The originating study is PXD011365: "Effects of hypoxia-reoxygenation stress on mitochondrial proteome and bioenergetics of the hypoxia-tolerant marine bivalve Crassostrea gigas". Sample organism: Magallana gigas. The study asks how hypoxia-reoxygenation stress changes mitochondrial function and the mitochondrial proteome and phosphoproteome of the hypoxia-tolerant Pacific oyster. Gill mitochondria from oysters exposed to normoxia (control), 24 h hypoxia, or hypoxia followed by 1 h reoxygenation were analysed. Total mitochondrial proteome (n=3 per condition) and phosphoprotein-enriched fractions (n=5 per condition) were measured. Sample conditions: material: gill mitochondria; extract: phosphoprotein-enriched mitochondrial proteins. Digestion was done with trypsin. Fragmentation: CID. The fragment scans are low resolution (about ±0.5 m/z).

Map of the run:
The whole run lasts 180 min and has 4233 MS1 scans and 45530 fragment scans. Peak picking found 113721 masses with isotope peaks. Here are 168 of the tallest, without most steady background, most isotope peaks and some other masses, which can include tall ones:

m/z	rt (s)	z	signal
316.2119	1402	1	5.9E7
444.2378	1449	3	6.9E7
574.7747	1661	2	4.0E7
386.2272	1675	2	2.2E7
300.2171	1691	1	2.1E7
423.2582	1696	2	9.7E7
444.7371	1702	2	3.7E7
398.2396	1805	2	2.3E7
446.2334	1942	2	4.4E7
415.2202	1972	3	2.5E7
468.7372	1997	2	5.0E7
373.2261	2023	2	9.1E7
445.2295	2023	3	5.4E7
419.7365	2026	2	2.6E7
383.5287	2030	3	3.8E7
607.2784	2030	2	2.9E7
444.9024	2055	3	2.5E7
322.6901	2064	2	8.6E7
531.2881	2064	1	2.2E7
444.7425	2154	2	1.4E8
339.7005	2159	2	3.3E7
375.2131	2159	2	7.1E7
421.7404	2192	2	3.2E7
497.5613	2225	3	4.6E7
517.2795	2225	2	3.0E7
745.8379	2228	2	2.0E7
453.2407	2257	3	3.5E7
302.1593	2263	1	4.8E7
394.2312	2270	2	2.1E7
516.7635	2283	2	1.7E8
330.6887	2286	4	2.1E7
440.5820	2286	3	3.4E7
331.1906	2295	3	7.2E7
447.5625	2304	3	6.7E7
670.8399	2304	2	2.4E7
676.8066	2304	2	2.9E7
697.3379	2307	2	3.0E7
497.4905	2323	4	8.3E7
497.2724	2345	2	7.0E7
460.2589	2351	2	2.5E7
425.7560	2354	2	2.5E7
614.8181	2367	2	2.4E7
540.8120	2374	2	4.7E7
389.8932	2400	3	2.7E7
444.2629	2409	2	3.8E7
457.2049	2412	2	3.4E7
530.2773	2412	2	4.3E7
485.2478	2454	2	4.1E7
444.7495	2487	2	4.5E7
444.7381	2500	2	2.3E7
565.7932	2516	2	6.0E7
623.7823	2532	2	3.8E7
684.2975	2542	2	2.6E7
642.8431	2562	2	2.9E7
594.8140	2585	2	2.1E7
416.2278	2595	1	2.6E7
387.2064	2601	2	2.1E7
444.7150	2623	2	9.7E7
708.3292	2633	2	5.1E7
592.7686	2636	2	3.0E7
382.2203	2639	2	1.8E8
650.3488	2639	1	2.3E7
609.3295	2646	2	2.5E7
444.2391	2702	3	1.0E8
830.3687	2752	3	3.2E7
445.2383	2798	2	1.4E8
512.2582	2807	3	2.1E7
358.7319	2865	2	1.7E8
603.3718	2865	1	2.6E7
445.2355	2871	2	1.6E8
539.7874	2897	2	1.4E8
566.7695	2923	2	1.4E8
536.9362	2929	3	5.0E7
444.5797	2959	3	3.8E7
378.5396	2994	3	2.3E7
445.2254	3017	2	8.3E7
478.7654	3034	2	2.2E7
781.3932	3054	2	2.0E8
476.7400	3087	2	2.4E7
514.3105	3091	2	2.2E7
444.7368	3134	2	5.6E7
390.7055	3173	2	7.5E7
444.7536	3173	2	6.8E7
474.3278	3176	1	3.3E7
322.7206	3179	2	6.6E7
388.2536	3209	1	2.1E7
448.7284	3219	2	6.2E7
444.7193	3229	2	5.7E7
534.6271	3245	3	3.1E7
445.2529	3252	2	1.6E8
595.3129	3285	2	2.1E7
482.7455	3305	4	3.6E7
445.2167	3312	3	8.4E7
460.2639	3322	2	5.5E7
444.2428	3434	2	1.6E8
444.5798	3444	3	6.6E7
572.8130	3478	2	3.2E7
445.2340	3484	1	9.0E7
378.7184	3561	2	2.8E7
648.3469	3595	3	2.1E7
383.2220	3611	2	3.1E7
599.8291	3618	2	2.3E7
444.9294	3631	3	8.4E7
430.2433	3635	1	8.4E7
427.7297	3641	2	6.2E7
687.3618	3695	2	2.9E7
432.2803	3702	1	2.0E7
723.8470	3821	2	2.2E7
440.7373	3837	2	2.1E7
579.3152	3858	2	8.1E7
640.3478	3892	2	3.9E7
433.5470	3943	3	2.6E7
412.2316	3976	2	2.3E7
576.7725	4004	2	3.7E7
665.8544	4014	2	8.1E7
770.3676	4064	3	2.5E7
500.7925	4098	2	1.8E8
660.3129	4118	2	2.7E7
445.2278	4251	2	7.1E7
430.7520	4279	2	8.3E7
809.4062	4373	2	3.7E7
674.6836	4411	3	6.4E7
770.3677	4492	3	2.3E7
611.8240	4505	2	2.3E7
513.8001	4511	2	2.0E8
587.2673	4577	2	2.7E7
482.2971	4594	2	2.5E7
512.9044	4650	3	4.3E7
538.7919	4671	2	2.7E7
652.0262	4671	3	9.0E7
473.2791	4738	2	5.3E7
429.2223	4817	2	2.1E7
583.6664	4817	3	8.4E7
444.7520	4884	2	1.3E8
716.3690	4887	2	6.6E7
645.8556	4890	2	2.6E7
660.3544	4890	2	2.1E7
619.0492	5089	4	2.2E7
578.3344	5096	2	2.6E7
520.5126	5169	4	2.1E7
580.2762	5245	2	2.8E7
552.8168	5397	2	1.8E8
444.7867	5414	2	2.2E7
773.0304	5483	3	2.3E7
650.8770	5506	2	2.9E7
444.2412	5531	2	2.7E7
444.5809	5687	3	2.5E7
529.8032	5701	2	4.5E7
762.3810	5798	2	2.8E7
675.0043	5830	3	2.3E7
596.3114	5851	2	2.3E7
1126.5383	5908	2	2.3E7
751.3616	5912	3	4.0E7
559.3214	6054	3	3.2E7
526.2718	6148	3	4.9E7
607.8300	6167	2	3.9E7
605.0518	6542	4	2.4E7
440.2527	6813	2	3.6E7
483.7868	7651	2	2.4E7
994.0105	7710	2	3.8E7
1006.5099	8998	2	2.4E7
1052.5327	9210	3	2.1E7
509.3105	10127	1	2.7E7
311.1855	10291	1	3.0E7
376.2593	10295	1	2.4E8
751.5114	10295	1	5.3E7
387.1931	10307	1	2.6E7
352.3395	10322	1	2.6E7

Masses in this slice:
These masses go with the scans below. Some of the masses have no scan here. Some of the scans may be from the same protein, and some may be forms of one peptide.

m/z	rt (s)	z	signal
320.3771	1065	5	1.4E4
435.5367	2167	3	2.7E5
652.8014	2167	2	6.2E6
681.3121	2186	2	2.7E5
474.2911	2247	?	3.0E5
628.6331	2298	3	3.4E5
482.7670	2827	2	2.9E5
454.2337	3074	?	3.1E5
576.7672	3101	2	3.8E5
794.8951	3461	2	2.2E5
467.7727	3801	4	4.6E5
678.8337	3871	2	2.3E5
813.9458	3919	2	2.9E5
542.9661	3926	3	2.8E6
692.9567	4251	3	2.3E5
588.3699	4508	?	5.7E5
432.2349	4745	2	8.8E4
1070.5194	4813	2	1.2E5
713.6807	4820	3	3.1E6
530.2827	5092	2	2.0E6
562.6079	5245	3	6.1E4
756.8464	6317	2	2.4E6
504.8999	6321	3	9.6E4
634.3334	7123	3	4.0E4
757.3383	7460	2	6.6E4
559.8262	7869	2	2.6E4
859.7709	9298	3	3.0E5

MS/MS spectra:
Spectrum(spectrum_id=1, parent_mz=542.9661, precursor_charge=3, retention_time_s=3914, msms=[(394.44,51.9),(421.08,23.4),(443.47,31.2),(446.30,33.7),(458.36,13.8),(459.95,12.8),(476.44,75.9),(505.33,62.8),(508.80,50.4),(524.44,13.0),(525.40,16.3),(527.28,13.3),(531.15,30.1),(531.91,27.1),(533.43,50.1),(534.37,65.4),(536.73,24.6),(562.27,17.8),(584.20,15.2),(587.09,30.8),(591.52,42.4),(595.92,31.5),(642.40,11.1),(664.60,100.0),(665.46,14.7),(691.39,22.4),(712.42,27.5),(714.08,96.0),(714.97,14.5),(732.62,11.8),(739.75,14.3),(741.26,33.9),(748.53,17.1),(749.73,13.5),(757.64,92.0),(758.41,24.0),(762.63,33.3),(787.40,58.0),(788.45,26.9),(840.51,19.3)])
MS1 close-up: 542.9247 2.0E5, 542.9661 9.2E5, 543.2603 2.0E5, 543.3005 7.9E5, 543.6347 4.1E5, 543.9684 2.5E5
Peptide call: LSVHQFKPEDISVK
Assignment confidence: confident
Marked peaks: {"y4": 446.30, "y7": 787.40, "y7++": 394.44, "y8++": 458.36, "y10++": 595.92, "y11++": 664.60, "y11+++": 443.47, "y12++": 714.08, "y12+++": 476.44, "y13++": 757.64, "b6": 712.42, "b7": 840.51, "b7++": 421.08, "b10++": 591.52, "b12++": 691.39, "b13++": 741.26, "y7 isotope": 788.45}

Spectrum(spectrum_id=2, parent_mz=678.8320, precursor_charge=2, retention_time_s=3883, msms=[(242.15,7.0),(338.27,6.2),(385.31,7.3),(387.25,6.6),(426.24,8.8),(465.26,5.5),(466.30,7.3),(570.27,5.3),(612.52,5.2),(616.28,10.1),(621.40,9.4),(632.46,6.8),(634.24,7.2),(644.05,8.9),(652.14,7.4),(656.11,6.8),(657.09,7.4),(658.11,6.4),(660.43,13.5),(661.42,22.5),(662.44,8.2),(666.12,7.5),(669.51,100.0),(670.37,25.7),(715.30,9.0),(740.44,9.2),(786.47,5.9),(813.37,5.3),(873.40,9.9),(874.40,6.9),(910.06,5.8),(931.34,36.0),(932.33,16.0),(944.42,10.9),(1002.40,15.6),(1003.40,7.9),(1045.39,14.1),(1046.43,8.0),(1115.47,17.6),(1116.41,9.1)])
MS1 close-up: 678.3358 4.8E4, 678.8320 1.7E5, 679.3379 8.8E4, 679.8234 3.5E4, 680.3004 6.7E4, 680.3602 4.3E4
Peptide call: IQIAPDGSGMPDR
Assignment confidence: fairly confident
Marked peaks: {"y3": 387.25, "y9": 931.34, "y9++": 466.30, "y10": 1002.40, "y11": 1115.47, "b2": 242.15, "b4": 426.24, "b3-NH3": 338.27, "b6-NH3": 621.40, "precursor-H2O++": 669.51, "y9 isotope": 932.33, "y10 isotope": 1003.40, "y11 isotope": 1116.41}

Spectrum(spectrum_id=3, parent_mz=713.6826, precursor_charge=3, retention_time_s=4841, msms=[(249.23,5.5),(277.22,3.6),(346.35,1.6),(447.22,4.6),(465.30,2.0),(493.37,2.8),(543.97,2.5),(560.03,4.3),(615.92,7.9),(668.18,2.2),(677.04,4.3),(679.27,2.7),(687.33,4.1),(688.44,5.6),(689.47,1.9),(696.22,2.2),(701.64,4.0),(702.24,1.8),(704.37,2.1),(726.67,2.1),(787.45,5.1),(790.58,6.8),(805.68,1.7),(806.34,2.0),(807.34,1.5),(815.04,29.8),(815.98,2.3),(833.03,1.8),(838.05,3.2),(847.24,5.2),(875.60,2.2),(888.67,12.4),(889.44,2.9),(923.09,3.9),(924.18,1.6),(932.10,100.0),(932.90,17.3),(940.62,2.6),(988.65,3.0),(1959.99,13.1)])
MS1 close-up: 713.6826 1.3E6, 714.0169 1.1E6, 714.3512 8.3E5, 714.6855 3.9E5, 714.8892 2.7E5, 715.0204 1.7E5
Peptide call: YLSFPARGEDSEVQIGENK
Assignment confidence: confident
Marked peaks: {"y4": 447.22, "y6": 688.44, "y7": 787.45, "y15++": 815.04, "y15+++": 543.97, "y16++": 888.67, "y17++": 932.10, "b2": 277.22, "b6": 679.27, "b12++": 677.04, "b13++": 726.67, "b14++": 790.58, "b15++": 847.24, "y17-H2O++": 923.09, "b15-H2O++": 838.05, "a2": 249.23, "y6 isotope": 689.47}

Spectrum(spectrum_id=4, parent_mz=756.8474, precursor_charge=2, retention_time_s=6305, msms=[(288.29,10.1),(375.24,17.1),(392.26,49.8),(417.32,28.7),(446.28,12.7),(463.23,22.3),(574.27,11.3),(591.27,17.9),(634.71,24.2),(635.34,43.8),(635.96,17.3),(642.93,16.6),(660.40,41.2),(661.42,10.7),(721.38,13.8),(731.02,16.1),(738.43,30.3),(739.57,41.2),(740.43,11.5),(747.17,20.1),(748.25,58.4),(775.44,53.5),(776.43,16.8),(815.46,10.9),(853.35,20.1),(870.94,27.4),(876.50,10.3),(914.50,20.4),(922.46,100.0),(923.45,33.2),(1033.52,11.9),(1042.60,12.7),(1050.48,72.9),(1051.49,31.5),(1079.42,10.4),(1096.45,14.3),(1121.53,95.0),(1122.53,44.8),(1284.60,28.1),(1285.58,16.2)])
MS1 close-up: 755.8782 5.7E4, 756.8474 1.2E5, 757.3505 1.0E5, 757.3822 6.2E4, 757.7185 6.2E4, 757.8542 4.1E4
Peptide call: NNYAQFDGWELR
Assignment confidence: confident
Marked peaks: {"y2": 288.29, "y3": 417.32, "y5": 660.40, "y6": 775.44, "y7": 922.46, "y8": 1050.48, "y9": 1121.53, "y10": 1284.60, "y10++": 642.93, "b3": 392.26, "b4": 463.23, "b5": 591.27, "b6": 738.43, "b7": 853.35, "b9": 1096.45, "y8-NH3": 1033.52, "b3-NH3": 375.24, "b4-NH3": 446.28, "b5-NH3": 574.27, "b6-NH3": 721.38, "b9-NH3": 1079.42, "precursor-H2O++": 748.25, "y5 isotope": 661.42, "y6 isotope": 776.43, "y7 isotope": 923.45, "y8 isotope": 1051.49, "y9 isotope": 1122.53, "y10 isotope": 1285.58}

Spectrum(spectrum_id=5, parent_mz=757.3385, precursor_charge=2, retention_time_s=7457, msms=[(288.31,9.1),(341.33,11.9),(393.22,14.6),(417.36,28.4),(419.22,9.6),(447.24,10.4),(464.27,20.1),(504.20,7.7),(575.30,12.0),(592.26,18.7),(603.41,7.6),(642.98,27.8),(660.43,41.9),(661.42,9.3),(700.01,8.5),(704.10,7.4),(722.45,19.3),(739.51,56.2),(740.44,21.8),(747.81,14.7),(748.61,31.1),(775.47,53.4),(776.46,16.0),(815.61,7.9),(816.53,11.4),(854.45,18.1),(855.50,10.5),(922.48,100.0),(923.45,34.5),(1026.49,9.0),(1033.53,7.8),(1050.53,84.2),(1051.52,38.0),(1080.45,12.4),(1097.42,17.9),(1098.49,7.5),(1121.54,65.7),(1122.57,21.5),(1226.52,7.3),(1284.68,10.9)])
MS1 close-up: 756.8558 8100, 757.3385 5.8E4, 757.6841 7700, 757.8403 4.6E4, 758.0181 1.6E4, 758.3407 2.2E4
Relative to scan 4, this peptide measures about 0.98 Da heavier. Recurring here: that scan's y3, y5, y6, y7, y8, y9, y10 and y10++.
Peptide call: NN[Deamidated]YAQFDGWELR
Assignment confidence: tentative
Competing matches: N[Deamidated]NYAQFDGWELR (tentative)
These differ only in where the modification sits.
Marked peaks, assuming the first: {"y2": 288.31, "y3": 417.36, "y4": 603.41, "y5": 660.43, "y6": 775.47, "y7": 922.48, "y8": 1050.53, "y9": 1121.54, "y10": 1284.68, "y10++": 642.98, "b3": 393.22, "b4": 464.27, "b5": 592.26, "b6": 739.51, "b7": 854.45, "b9": 1097.42, "b10": 1226.52, "y8-NH3": 1033.53, "b4-NH3": 447.24, "b5-NH3": 575.30, "b6-NH3": 722.45, "b9-NH3": 1080.45, "precursor-H2O++": 748.61, "y5 isotope": 661.42, "b6 isotope": 740.44, "y6 isotope": 776.46, "b7 isotope": 855.50, "y7 isotope": 923.45, "y8 isotope": 1051.52, "b9 isotope": 1098.49, "y9 isotope": 1122.57}

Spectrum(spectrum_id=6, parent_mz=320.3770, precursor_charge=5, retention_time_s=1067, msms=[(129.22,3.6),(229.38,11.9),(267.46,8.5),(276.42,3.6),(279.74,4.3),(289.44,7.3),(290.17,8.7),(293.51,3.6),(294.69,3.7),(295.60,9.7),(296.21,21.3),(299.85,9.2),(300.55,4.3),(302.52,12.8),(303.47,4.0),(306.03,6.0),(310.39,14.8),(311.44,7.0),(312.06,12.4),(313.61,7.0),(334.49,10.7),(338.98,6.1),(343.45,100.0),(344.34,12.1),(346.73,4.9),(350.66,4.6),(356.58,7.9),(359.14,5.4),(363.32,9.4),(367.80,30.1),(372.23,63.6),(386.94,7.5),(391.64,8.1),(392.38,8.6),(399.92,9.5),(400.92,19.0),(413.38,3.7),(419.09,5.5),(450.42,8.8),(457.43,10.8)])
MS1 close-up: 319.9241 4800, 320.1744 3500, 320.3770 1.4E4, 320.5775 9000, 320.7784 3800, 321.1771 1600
Peptide call: IDN[Deamidated]NKLTISGKHEK
Assignment confidence: leaning
Competing matches: IDNN[Deamidated]KLTISGKHEK (doubtful)
These differ only in where the modification sits.
Marked peaks, assuming the first: {"y5++": 299.85, "y6++": 343.45, "y7++": 399.92, "y8++": 450.42, "b7++": 400.92, "b8++ or y12+++": 457.43}

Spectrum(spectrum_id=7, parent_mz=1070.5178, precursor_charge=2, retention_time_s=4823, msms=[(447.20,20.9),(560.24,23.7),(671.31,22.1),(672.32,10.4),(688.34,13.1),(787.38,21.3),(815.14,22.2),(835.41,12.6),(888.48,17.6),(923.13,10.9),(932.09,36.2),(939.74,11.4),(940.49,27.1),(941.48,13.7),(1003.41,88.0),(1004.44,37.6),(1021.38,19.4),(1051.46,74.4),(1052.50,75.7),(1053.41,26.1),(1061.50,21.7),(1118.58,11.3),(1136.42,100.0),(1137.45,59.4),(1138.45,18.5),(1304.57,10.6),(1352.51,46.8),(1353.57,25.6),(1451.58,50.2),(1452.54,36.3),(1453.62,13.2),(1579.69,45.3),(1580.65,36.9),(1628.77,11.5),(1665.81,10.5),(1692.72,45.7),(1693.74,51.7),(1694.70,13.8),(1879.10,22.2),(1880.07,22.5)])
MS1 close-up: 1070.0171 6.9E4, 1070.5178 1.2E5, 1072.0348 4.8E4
Peptide call: YLSFPARGEDSEVQIGENK via the M+1 peak
Assignment confidence: fairly confident
Marked peaks: {"y4": 447.20, "y5": 560.24, "y6": 688.34, "y7": 787.38, "y9": 1003.41, "y12": 1304.57, "y15": 1628.77, "y15++": 815.14, "y16++": 888.48, "y17++": 932.09, "b7": 835.41, "b9": 1021.38, "b10": 1136.42, "b12": 1352.51, "b13": 1451.58, "b14": 1579.69, "b15": 1692.72, "y6-NH3": 671.31, "y10 or b10-H2O": 1118.58, "y6-NH3 isotope": 672.32, "y9 isotope": 1004.44, "b10 isotope": 1137.45, "b12 isotope": 1353.57, "b13 isotope": 1452.54, "b14 isotope": 1580.65, "b15 isotope": 1693.74}

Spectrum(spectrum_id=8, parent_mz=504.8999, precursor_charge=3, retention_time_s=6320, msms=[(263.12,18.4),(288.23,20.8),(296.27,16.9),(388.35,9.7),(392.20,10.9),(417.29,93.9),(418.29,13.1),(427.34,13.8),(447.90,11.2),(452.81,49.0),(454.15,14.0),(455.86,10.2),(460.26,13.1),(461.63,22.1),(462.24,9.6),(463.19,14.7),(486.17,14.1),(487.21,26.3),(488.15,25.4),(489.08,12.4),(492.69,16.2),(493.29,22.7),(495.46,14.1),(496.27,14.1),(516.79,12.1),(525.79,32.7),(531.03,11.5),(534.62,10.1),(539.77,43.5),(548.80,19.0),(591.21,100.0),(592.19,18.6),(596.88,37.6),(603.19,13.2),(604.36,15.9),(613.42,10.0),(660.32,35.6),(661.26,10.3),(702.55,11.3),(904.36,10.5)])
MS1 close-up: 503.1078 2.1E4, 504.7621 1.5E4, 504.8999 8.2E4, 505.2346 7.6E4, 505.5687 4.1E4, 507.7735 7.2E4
Same neutral mass as scan 4, in a different charge state and at about the same time. Shared peaks include that scan's b3, b4, b5, y2, y3 and y5.
Peptide call: NNYAQFDGWELR
Assignment confidence: confident
Marked peaks: {"y2": 288.23, "y3": 417.29, "y4": 603.19, "y5": 660.32, "y6++": 388.35, "y7++": 461.63, "y8++": 525.79, "b3": 392.20, "b4": 463.19, "b5": 591.21, "b7++": 427.34, "b8++": 455.86, "b9++": 548.80, "b10++": 613.42, "y7-H2O++": 452.81, "b9-H2O++": 539.77, "b10-H2O++": 604.36, "y3 isotope": 418.29, "b5 isotope": 592.19, "y5 isotope": 661.26}

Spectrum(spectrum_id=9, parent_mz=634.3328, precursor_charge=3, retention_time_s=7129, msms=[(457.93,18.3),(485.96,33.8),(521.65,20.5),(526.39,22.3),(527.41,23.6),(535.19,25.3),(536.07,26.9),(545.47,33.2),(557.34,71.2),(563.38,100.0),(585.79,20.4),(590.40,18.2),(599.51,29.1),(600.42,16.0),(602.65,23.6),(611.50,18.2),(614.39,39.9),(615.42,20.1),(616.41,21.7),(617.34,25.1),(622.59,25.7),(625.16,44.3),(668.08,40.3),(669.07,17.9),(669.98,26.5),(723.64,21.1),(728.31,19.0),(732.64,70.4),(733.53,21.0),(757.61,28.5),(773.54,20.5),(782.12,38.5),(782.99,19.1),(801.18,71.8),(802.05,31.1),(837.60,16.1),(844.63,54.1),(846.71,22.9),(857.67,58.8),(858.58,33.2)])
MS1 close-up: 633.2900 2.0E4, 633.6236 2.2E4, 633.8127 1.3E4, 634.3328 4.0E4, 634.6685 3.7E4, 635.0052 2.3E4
Peptide call: no reliable match

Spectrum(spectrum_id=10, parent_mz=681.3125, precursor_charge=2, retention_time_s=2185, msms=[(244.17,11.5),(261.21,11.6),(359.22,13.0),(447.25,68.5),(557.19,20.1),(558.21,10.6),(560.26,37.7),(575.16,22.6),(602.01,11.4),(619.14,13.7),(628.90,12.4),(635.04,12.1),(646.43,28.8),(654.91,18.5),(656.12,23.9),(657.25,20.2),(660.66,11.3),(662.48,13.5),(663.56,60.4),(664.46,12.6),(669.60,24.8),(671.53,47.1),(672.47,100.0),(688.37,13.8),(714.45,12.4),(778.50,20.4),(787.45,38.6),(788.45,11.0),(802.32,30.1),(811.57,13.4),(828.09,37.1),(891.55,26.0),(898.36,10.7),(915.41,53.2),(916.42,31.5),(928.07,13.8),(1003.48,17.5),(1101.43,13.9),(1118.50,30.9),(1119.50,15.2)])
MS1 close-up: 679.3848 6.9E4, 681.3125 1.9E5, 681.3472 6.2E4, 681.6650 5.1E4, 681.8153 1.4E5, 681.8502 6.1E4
Compared with scan 3, this peptide measures about 777.42 Da lighter. Shared peaks include scan 3's y4, y6 and y7.
Peptide call: [Carbamidomethyl]-GEDSEVQIGENK
Assignment confidence: leaning
Marked peaks: {"y2": 261.21, "y4": 447.25, "y5": 560.26, "y6": 688.37, "y7": 787.45, "y8": 916.42, "y9": 1003.48, "y10": 1118.50, "b3": 359.22, "b5": 575.16, "b7": 802.32, "b8": 915.41, "b10": 1101.43, "b5-H2O": 557.19, "b8-NH3": 898.36, "b2 or y2-NH3": 244.17, "precursor-H2O++": 672.47, "y7 isotope": 788.45, "y10 isotope": 1119.50}

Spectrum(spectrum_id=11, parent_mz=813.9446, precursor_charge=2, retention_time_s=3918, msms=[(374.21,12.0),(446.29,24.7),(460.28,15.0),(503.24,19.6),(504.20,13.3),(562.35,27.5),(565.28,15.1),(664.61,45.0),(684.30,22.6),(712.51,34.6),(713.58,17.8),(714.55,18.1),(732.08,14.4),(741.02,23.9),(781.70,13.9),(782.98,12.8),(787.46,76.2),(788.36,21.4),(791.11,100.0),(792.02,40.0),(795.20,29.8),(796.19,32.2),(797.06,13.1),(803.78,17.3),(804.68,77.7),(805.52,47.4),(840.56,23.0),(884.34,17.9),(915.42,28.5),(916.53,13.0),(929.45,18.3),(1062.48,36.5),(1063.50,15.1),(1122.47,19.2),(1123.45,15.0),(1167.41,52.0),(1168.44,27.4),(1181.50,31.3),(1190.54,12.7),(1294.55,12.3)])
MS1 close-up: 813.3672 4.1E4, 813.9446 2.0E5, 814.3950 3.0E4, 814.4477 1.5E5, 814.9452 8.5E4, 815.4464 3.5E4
The same neutral mass as scan 1, at another charge and at about the same time. Shared peaks include scan 1's b6, b7, b13++, y4, y7 and y11++.
Peptide call: LSVHQFKPEDISVK
Assignment confidence: confident
Marked peaks: {"y4": 446.29, "y7": 787.46, "y8": 915.42, "y9": 1062.48, "y10": 1190.54, "y11++": 664.61, "b5": 565.28, "b6": 712.51, "b7": 840.56, "b10": 1181.50, "b11": 1294.55, "b13++": 741.02, "a6": 684.30, "precursor-H2O++": 804.68, "b6 isotope": 713.58, "y7 isotope": 788.36, "y8 isotope": 916.53, "y9 isotope": 1063.50}

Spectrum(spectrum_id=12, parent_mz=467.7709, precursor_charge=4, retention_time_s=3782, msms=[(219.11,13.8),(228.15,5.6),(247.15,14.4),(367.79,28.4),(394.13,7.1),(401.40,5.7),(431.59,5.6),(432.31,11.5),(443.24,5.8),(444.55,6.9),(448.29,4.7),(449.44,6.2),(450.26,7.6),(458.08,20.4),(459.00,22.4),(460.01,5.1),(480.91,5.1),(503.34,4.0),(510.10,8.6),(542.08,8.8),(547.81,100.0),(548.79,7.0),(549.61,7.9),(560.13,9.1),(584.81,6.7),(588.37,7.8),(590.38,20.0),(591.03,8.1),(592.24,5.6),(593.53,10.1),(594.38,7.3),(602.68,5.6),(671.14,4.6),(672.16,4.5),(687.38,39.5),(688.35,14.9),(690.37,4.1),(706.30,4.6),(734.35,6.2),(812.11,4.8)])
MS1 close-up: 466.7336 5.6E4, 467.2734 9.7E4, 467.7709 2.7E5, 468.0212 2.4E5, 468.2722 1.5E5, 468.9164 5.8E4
Peptide call: VKLSVHQFKPEDITVK
Assignment confidence: confident
Marked peaks: {"y7++": 401.40, "y13+++": 510.10, "y14+++": 547.81, "y15+++": 590.38, "b11+++": 432.31, "y6-NH3": 687.38, "y6-NH3 isotope": 688.35}

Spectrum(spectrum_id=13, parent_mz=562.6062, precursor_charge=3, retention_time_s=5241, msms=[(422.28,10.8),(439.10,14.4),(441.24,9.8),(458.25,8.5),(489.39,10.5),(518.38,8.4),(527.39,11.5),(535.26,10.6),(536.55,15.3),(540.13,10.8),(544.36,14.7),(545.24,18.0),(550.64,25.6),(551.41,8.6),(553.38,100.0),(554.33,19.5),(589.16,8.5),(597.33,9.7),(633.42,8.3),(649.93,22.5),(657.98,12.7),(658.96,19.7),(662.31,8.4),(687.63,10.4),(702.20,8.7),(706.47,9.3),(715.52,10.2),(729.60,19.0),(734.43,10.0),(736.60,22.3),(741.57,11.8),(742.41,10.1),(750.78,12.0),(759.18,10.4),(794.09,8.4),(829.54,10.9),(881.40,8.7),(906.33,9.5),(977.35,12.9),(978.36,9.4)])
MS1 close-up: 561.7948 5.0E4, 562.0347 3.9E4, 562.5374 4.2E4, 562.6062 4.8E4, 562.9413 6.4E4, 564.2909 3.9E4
Peptide call: NAAIANSYFTC[Carbamidomethyl]AINR
Assignment confidence: confident
Marked peaks: {"y5": 633.42, "y6": 734.43, "y7": 881.40, "y11++": 658.96, "y12++": 715.52, "y13++": 750.78, "b10++": 527.39, "b5 or y7++": 441.24}

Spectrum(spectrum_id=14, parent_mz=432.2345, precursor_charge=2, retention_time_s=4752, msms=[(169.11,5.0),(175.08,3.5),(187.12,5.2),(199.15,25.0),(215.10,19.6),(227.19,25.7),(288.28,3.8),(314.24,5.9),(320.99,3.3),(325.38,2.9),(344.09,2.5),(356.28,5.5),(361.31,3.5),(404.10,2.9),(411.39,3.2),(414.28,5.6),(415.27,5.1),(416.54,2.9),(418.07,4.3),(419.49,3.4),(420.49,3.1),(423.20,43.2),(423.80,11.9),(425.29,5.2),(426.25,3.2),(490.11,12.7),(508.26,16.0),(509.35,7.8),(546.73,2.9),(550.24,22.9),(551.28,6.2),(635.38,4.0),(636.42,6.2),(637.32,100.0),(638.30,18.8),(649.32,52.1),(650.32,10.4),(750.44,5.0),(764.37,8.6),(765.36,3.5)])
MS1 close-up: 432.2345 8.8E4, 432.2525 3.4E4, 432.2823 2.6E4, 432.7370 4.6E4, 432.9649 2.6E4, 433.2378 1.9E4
Peptide call: VDVDFIR
Assignment confidence: leaning
Marked peaks: {"y1": 175.08, "y2": 288.28, "y4": 550.24, "y5": 649.32, "y6": 764.37, "b2": 215.10, "b3": 314.24, "a2": 187.12, "precursor-H2O++": 423.20, "y4 isotope": 551.28, "y5 isotope": 650.32, "y6 isotope": 765.36}

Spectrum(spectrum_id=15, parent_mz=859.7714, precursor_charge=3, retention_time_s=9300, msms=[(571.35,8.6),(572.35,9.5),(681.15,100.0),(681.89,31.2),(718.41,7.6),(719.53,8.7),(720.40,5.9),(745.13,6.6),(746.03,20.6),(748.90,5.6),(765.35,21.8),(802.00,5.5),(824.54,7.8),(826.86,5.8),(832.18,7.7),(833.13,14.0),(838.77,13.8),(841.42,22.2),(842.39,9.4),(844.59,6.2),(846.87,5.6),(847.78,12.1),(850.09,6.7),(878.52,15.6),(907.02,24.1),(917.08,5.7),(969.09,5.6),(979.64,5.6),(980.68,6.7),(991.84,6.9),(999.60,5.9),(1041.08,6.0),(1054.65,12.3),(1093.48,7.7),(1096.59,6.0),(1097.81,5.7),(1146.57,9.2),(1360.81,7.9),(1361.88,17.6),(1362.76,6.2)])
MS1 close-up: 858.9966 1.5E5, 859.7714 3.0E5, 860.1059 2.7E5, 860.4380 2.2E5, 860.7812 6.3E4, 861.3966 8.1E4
Peptide call: [Carbamidomethyl]-VELAPWNDVFSPSSILPASFTSR
Assignment confidence: doubtful
Marked peaks: {"y7": 765.35, "y8": 878.52, "y14++": 748.90, "y19++": 1054.65, "y21++": 1146.57, "b16++": 907.02, "b15-H2O++": 841.42}

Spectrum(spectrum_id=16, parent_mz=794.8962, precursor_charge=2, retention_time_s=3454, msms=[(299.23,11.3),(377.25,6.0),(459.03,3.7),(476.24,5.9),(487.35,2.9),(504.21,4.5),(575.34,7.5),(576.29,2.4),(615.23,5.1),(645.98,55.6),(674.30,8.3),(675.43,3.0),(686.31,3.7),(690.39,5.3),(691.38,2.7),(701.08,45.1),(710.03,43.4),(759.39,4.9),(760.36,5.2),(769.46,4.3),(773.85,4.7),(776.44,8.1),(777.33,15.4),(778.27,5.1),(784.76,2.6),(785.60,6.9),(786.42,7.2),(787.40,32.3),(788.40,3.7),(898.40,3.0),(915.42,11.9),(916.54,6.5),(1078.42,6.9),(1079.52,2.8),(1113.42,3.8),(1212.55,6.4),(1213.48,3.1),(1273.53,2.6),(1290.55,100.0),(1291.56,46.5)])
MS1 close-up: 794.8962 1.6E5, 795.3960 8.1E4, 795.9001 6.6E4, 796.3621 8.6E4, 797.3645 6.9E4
Peptide call: AVQPDYQPDVVTEK
Assignment confidence: confident
Marked peaks: {"y3": 377.25, "y4": 476.24, "y5": 575.34, "y6": 690.39, "y7": 787.40, "y8": 915.42, "y9": 1078.42, "y11": 1290.55, "y11++": 645.98, "y12++": 710.03, "y13++": 759.39, "b3": 299.23, "b6": 674.30, "b10": 1113.42, "b11": 1212.55, "y7-H2O": 769.46, "y8-NH3": 898.40, "y11-NH3": 1273.53, "y12-H2O++": 701.08, "y5 isotope": 576.29, "b6 isotope": 675.43, "y6 isotope": 691.38, "y7 isotope": 788.40, "y8 isotope": 916.54, "y9 isotope": 1079.52, "b11 isotope": 1213.48, "y11 isotope": 1291.56}

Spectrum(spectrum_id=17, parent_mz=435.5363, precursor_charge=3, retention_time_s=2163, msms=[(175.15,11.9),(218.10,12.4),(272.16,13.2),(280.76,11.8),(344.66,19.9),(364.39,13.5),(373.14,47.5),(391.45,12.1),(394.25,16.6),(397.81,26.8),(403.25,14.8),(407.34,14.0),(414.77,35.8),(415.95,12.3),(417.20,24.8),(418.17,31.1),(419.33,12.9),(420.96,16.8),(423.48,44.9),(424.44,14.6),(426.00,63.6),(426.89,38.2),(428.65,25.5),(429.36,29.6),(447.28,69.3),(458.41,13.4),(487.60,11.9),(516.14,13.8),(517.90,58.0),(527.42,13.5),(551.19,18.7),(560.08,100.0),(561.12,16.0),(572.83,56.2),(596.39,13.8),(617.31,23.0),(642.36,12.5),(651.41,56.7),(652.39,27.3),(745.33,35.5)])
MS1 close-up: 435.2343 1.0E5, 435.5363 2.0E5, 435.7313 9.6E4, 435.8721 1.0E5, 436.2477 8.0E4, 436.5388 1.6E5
Peptide call: GEDSEVQIGENK
Assignment confidence: fairly confident
Marked peaks: {"y4": 447.28, "y5++": 280.76, "y6++": 344.66, "y7++": 394.25, "y10++": 560.08, "b6": 617.31, "b7": 745.33, "b7++": 373.14, "b9++": 458.41, "b7-H2O++": 364.39, "b8-H2O++": 420.96}

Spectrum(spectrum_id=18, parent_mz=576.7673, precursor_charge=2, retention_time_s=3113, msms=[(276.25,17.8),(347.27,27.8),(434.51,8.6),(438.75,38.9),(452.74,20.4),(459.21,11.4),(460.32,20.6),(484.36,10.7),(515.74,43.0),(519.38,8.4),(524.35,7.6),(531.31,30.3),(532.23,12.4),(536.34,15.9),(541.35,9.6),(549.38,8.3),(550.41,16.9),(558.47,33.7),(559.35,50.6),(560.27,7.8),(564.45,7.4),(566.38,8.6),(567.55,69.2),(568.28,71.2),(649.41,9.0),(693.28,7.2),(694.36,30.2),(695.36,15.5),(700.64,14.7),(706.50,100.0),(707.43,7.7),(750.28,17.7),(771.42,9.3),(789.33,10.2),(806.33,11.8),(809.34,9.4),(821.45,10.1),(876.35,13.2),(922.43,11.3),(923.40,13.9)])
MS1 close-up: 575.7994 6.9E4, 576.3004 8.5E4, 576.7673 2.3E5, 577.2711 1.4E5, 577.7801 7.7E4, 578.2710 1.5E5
Peptide call: NN[Deamidated]NDYALATR
Assignment confidence: leaning
Competing matches: N[Deamidated]NNDYALATR (doubtful)
These differ only in where the modification sits.
Marked peaks, assuming the first: {"y2": 276.25, "y3": 347.27, "y4": 460.32, "y5": 531.31, "y6": 694.36, "y7": 809.34, "y8": 923.40, "b4": 459.21, "b6": 693.28, "b7": 806.33, "b7-NH3": 789.33, "precursor-H2O++": 567.55, "y5 isotope": 532.23, "y6 isotope": 695.36}

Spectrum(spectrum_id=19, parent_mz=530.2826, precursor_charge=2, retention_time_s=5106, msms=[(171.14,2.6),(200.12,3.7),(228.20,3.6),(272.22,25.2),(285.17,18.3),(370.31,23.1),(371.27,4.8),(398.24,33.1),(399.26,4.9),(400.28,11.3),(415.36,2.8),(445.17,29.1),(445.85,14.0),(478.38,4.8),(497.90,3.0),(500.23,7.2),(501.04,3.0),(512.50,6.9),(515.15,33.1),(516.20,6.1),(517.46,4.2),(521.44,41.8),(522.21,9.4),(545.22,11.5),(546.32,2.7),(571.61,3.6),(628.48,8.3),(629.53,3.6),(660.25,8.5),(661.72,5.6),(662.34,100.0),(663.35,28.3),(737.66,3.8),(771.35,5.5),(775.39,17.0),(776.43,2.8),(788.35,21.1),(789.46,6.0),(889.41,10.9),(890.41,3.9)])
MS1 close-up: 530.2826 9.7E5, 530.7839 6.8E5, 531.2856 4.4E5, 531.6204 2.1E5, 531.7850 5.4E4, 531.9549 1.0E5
Peptide call: GLNIFDQPR
Assignment confidence: confident
Marked peaks: {"y2": 272.22, "y3": 400.28, "y4": 515.15, "y5": 662.34, "y6": 775.39, "y7": 889.41, "y7++": 445.17, "b2": 171.14, "b3": 285.17, "b4": 398.24, "b5": 545.22, "b6": 660.25, "b7": 788.35, "b7-NH3": 771.35, "precursor-H2O++": 521.44, "b4 isotope": 399.26, "y4 isotope": 516.20, "b5 isotope": 546.32, "y5 isotope": 663.35, "y6 isotope": 776.43, "b7 isotope": 789.46, "y7 isotope": 890.41}

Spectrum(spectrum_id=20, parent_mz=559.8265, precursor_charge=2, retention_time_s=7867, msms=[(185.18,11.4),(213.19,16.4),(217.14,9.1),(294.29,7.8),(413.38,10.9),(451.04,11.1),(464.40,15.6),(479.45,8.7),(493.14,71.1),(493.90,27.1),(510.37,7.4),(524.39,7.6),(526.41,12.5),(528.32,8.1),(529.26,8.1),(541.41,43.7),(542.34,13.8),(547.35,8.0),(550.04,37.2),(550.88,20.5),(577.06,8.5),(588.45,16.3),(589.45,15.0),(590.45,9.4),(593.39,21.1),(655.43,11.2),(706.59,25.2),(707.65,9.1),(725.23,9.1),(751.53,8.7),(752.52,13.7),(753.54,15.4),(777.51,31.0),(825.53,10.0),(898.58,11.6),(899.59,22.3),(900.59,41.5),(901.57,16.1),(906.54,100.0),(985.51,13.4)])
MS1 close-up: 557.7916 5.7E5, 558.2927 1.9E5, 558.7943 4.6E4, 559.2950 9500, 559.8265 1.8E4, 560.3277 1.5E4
Peptide call: VLEALEGIFK
Assignment confidence: confident
Marked peaks: {"y2": 294.29, "y4": 464.40, "y5": 593.39, "y6": 706.59, "y7": 777.51, "y8": 906.54, "y9++": 510.37, "b2": 213.19, "b4": 413.38, "b5": 526.41, "b6": 655.43, "b8": 825.53, "a2": 185.18, "y6 isotope": 707.65}

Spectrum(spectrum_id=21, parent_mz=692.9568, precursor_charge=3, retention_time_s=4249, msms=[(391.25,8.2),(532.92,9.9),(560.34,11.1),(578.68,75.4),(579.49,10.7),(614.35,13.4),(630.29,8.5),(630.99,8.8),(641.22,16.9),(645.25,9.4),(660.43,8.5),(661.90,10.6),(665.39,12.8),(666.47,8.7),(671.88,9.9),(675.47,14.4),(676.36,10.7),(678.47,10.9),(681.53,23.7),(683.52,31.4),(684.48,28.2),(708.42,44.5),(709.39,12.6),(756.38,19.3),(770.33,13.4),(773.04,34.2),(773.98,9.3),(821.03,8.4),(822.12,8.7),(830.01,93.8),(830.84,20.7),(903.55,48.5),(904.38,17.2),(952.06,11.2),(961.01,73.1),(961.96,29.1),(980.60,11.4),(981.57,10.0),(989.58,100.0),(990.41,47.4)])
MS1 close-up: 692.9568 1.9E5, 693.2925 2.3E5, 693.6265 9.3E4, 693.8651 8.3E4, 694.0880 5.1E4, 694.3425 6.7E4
Peptide call: VGDFNESTYYMEGNTGHR
Assignment confidence: fairly confident
Marked peaks: {"y6": 641.22, "y7": 770.33, "y9++": 532.92, "y10++": 614.35, "y12++": 708.42, "y13++": 773.04, "y14++": 830.01, "y15++": 903.55, "y16++": 961.01, "y17++": 989.58, "b6-NH3 or b11-H2O++": 645.25, "b17++ or y16-H2O++": 952.06}

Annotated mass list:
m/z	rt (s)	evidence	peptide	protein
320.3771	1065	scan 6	IDN[Deamidated]NKLTISGKHEK (site uncertain)	SHSP domain-containing protein (A0A8W8IZC7)
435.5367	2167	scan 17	GEDSEVQIGENK	SHSP domain-containing protein (A0A8W8IZC7)
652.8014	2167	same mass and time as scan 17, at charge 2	GEDSEVQIGENK	SHSP domain-containing protein (A0A8W8IZC7)
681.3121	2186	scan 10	[Carbamidomethyl]-GEDSEVQIGENK (uncertain)	SHSP domain-containing protein (A0A8W8IZC7), if the peptide is right
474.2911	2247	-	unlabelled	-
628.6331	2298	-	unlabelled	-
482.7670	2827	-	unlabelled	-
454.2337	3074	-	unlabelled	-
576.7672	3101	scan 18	NN[Deamidated]NDYALATR (site uncertain)	Cytochrome c oxidase subunit 5A, mitochondrial (K1PVD7)
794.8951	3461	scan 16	AVQPDYQPDVVTEK	Beta-ureidopropionase (A0A8W8JXS5)
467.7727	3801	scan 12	VKLSVHQFKPEDITVK	SHSP domain-containing protein (A0A8W8IZC7)
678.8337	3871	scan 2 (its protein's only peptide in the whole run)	IQIAPDGSGMPDR	Far upstream element-binding protein 3 (K1RKC1) (rests on one peptide)
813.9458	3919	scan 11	LSVHQFKPEDISVK	a variant or close relative of SHSP domain-containing protein (A0A8W8IZC7)
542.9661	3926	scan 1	LSVHQFKPEDISVK	a variant or close relative of SHSP domain-containing protein (A0A8W8IZC7)
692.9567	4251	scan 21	VGDFNESTYYMEGNTGHR	Beta-ureidopropionase (A0A8W8JXS5)
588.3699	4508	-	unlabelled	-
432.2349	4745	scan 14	VDVDFIR (uncertain)	-
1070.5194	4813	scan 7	YLSFPARGEDSEVQIGENK via the M+1 peak	SHSP domain-containing protein (A0A8W8IZC7)
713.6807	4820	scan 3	YLSFPARGEDSEVQIGENK	SHSP domain-containing protein (A0A8W8IZC7)
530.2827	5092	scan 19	GLNIFDQPR	Amidohydrolase 3 domain-containing protein (A0A8W8J3Z7)
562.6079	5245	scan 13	NAAIANSYFTC[Carbamidomethyl]AINR	Beta-ureidopropionase (A0A8W8JXS5)
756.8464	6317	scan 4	NNYAQFDGWELR	Cytochrome c oxidase subunit 5A, mitochondrial (K1PVD7)
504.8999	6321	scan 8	NNYAQFDGWELR	Cytochrome c oxidase subunit 5A, mitochondrial (K1PVD7)
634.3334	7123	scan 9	unlabelled	-
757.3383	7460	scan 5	NN[Deamidated]YAQFDGWELR (site uncertain)	Cytochrome c oxidase subunit 5A, mitochondrial (K1PVD7)
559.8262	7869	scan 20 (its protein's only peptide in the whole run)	VLEALEGIFK	Interferon-related developmental regulator 1 (A0A8W8LLT4) (rests on one peptide)
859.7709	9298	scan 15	[Carbamidomethyl]-VELAPWNDVFSPSSILPASFTSR (only a guess)	a variant or close relative of SHSP domain-containing protein (A0A8W8IZC7), if the peptide is right

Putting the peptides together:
- Scans 1, 3, 6, 7, 11, 12 and 17: 5 peptides of SHSP domain-containing protein (A0A8W8IZC7, Magallana gigas) or of its close relatives. Scans 10 and 15 may belong here too.
- Scans 4, 5, 8 and 18: 2 peptides of Cytochrome c oxidase subunit 5A, mitochondrial (CGI_10015197, K1PVD7, Magallana gigas). These scans cover residues 60-71 and 98-107 of its 161 residues.
- Scans 13, 16 and 21: 3 peptides of Beta-ureidopropionase (A0A8W8JXS5, Magallana gigas). These scans cover residues 201-218, 273-287 and 371-384 of its 384 residues.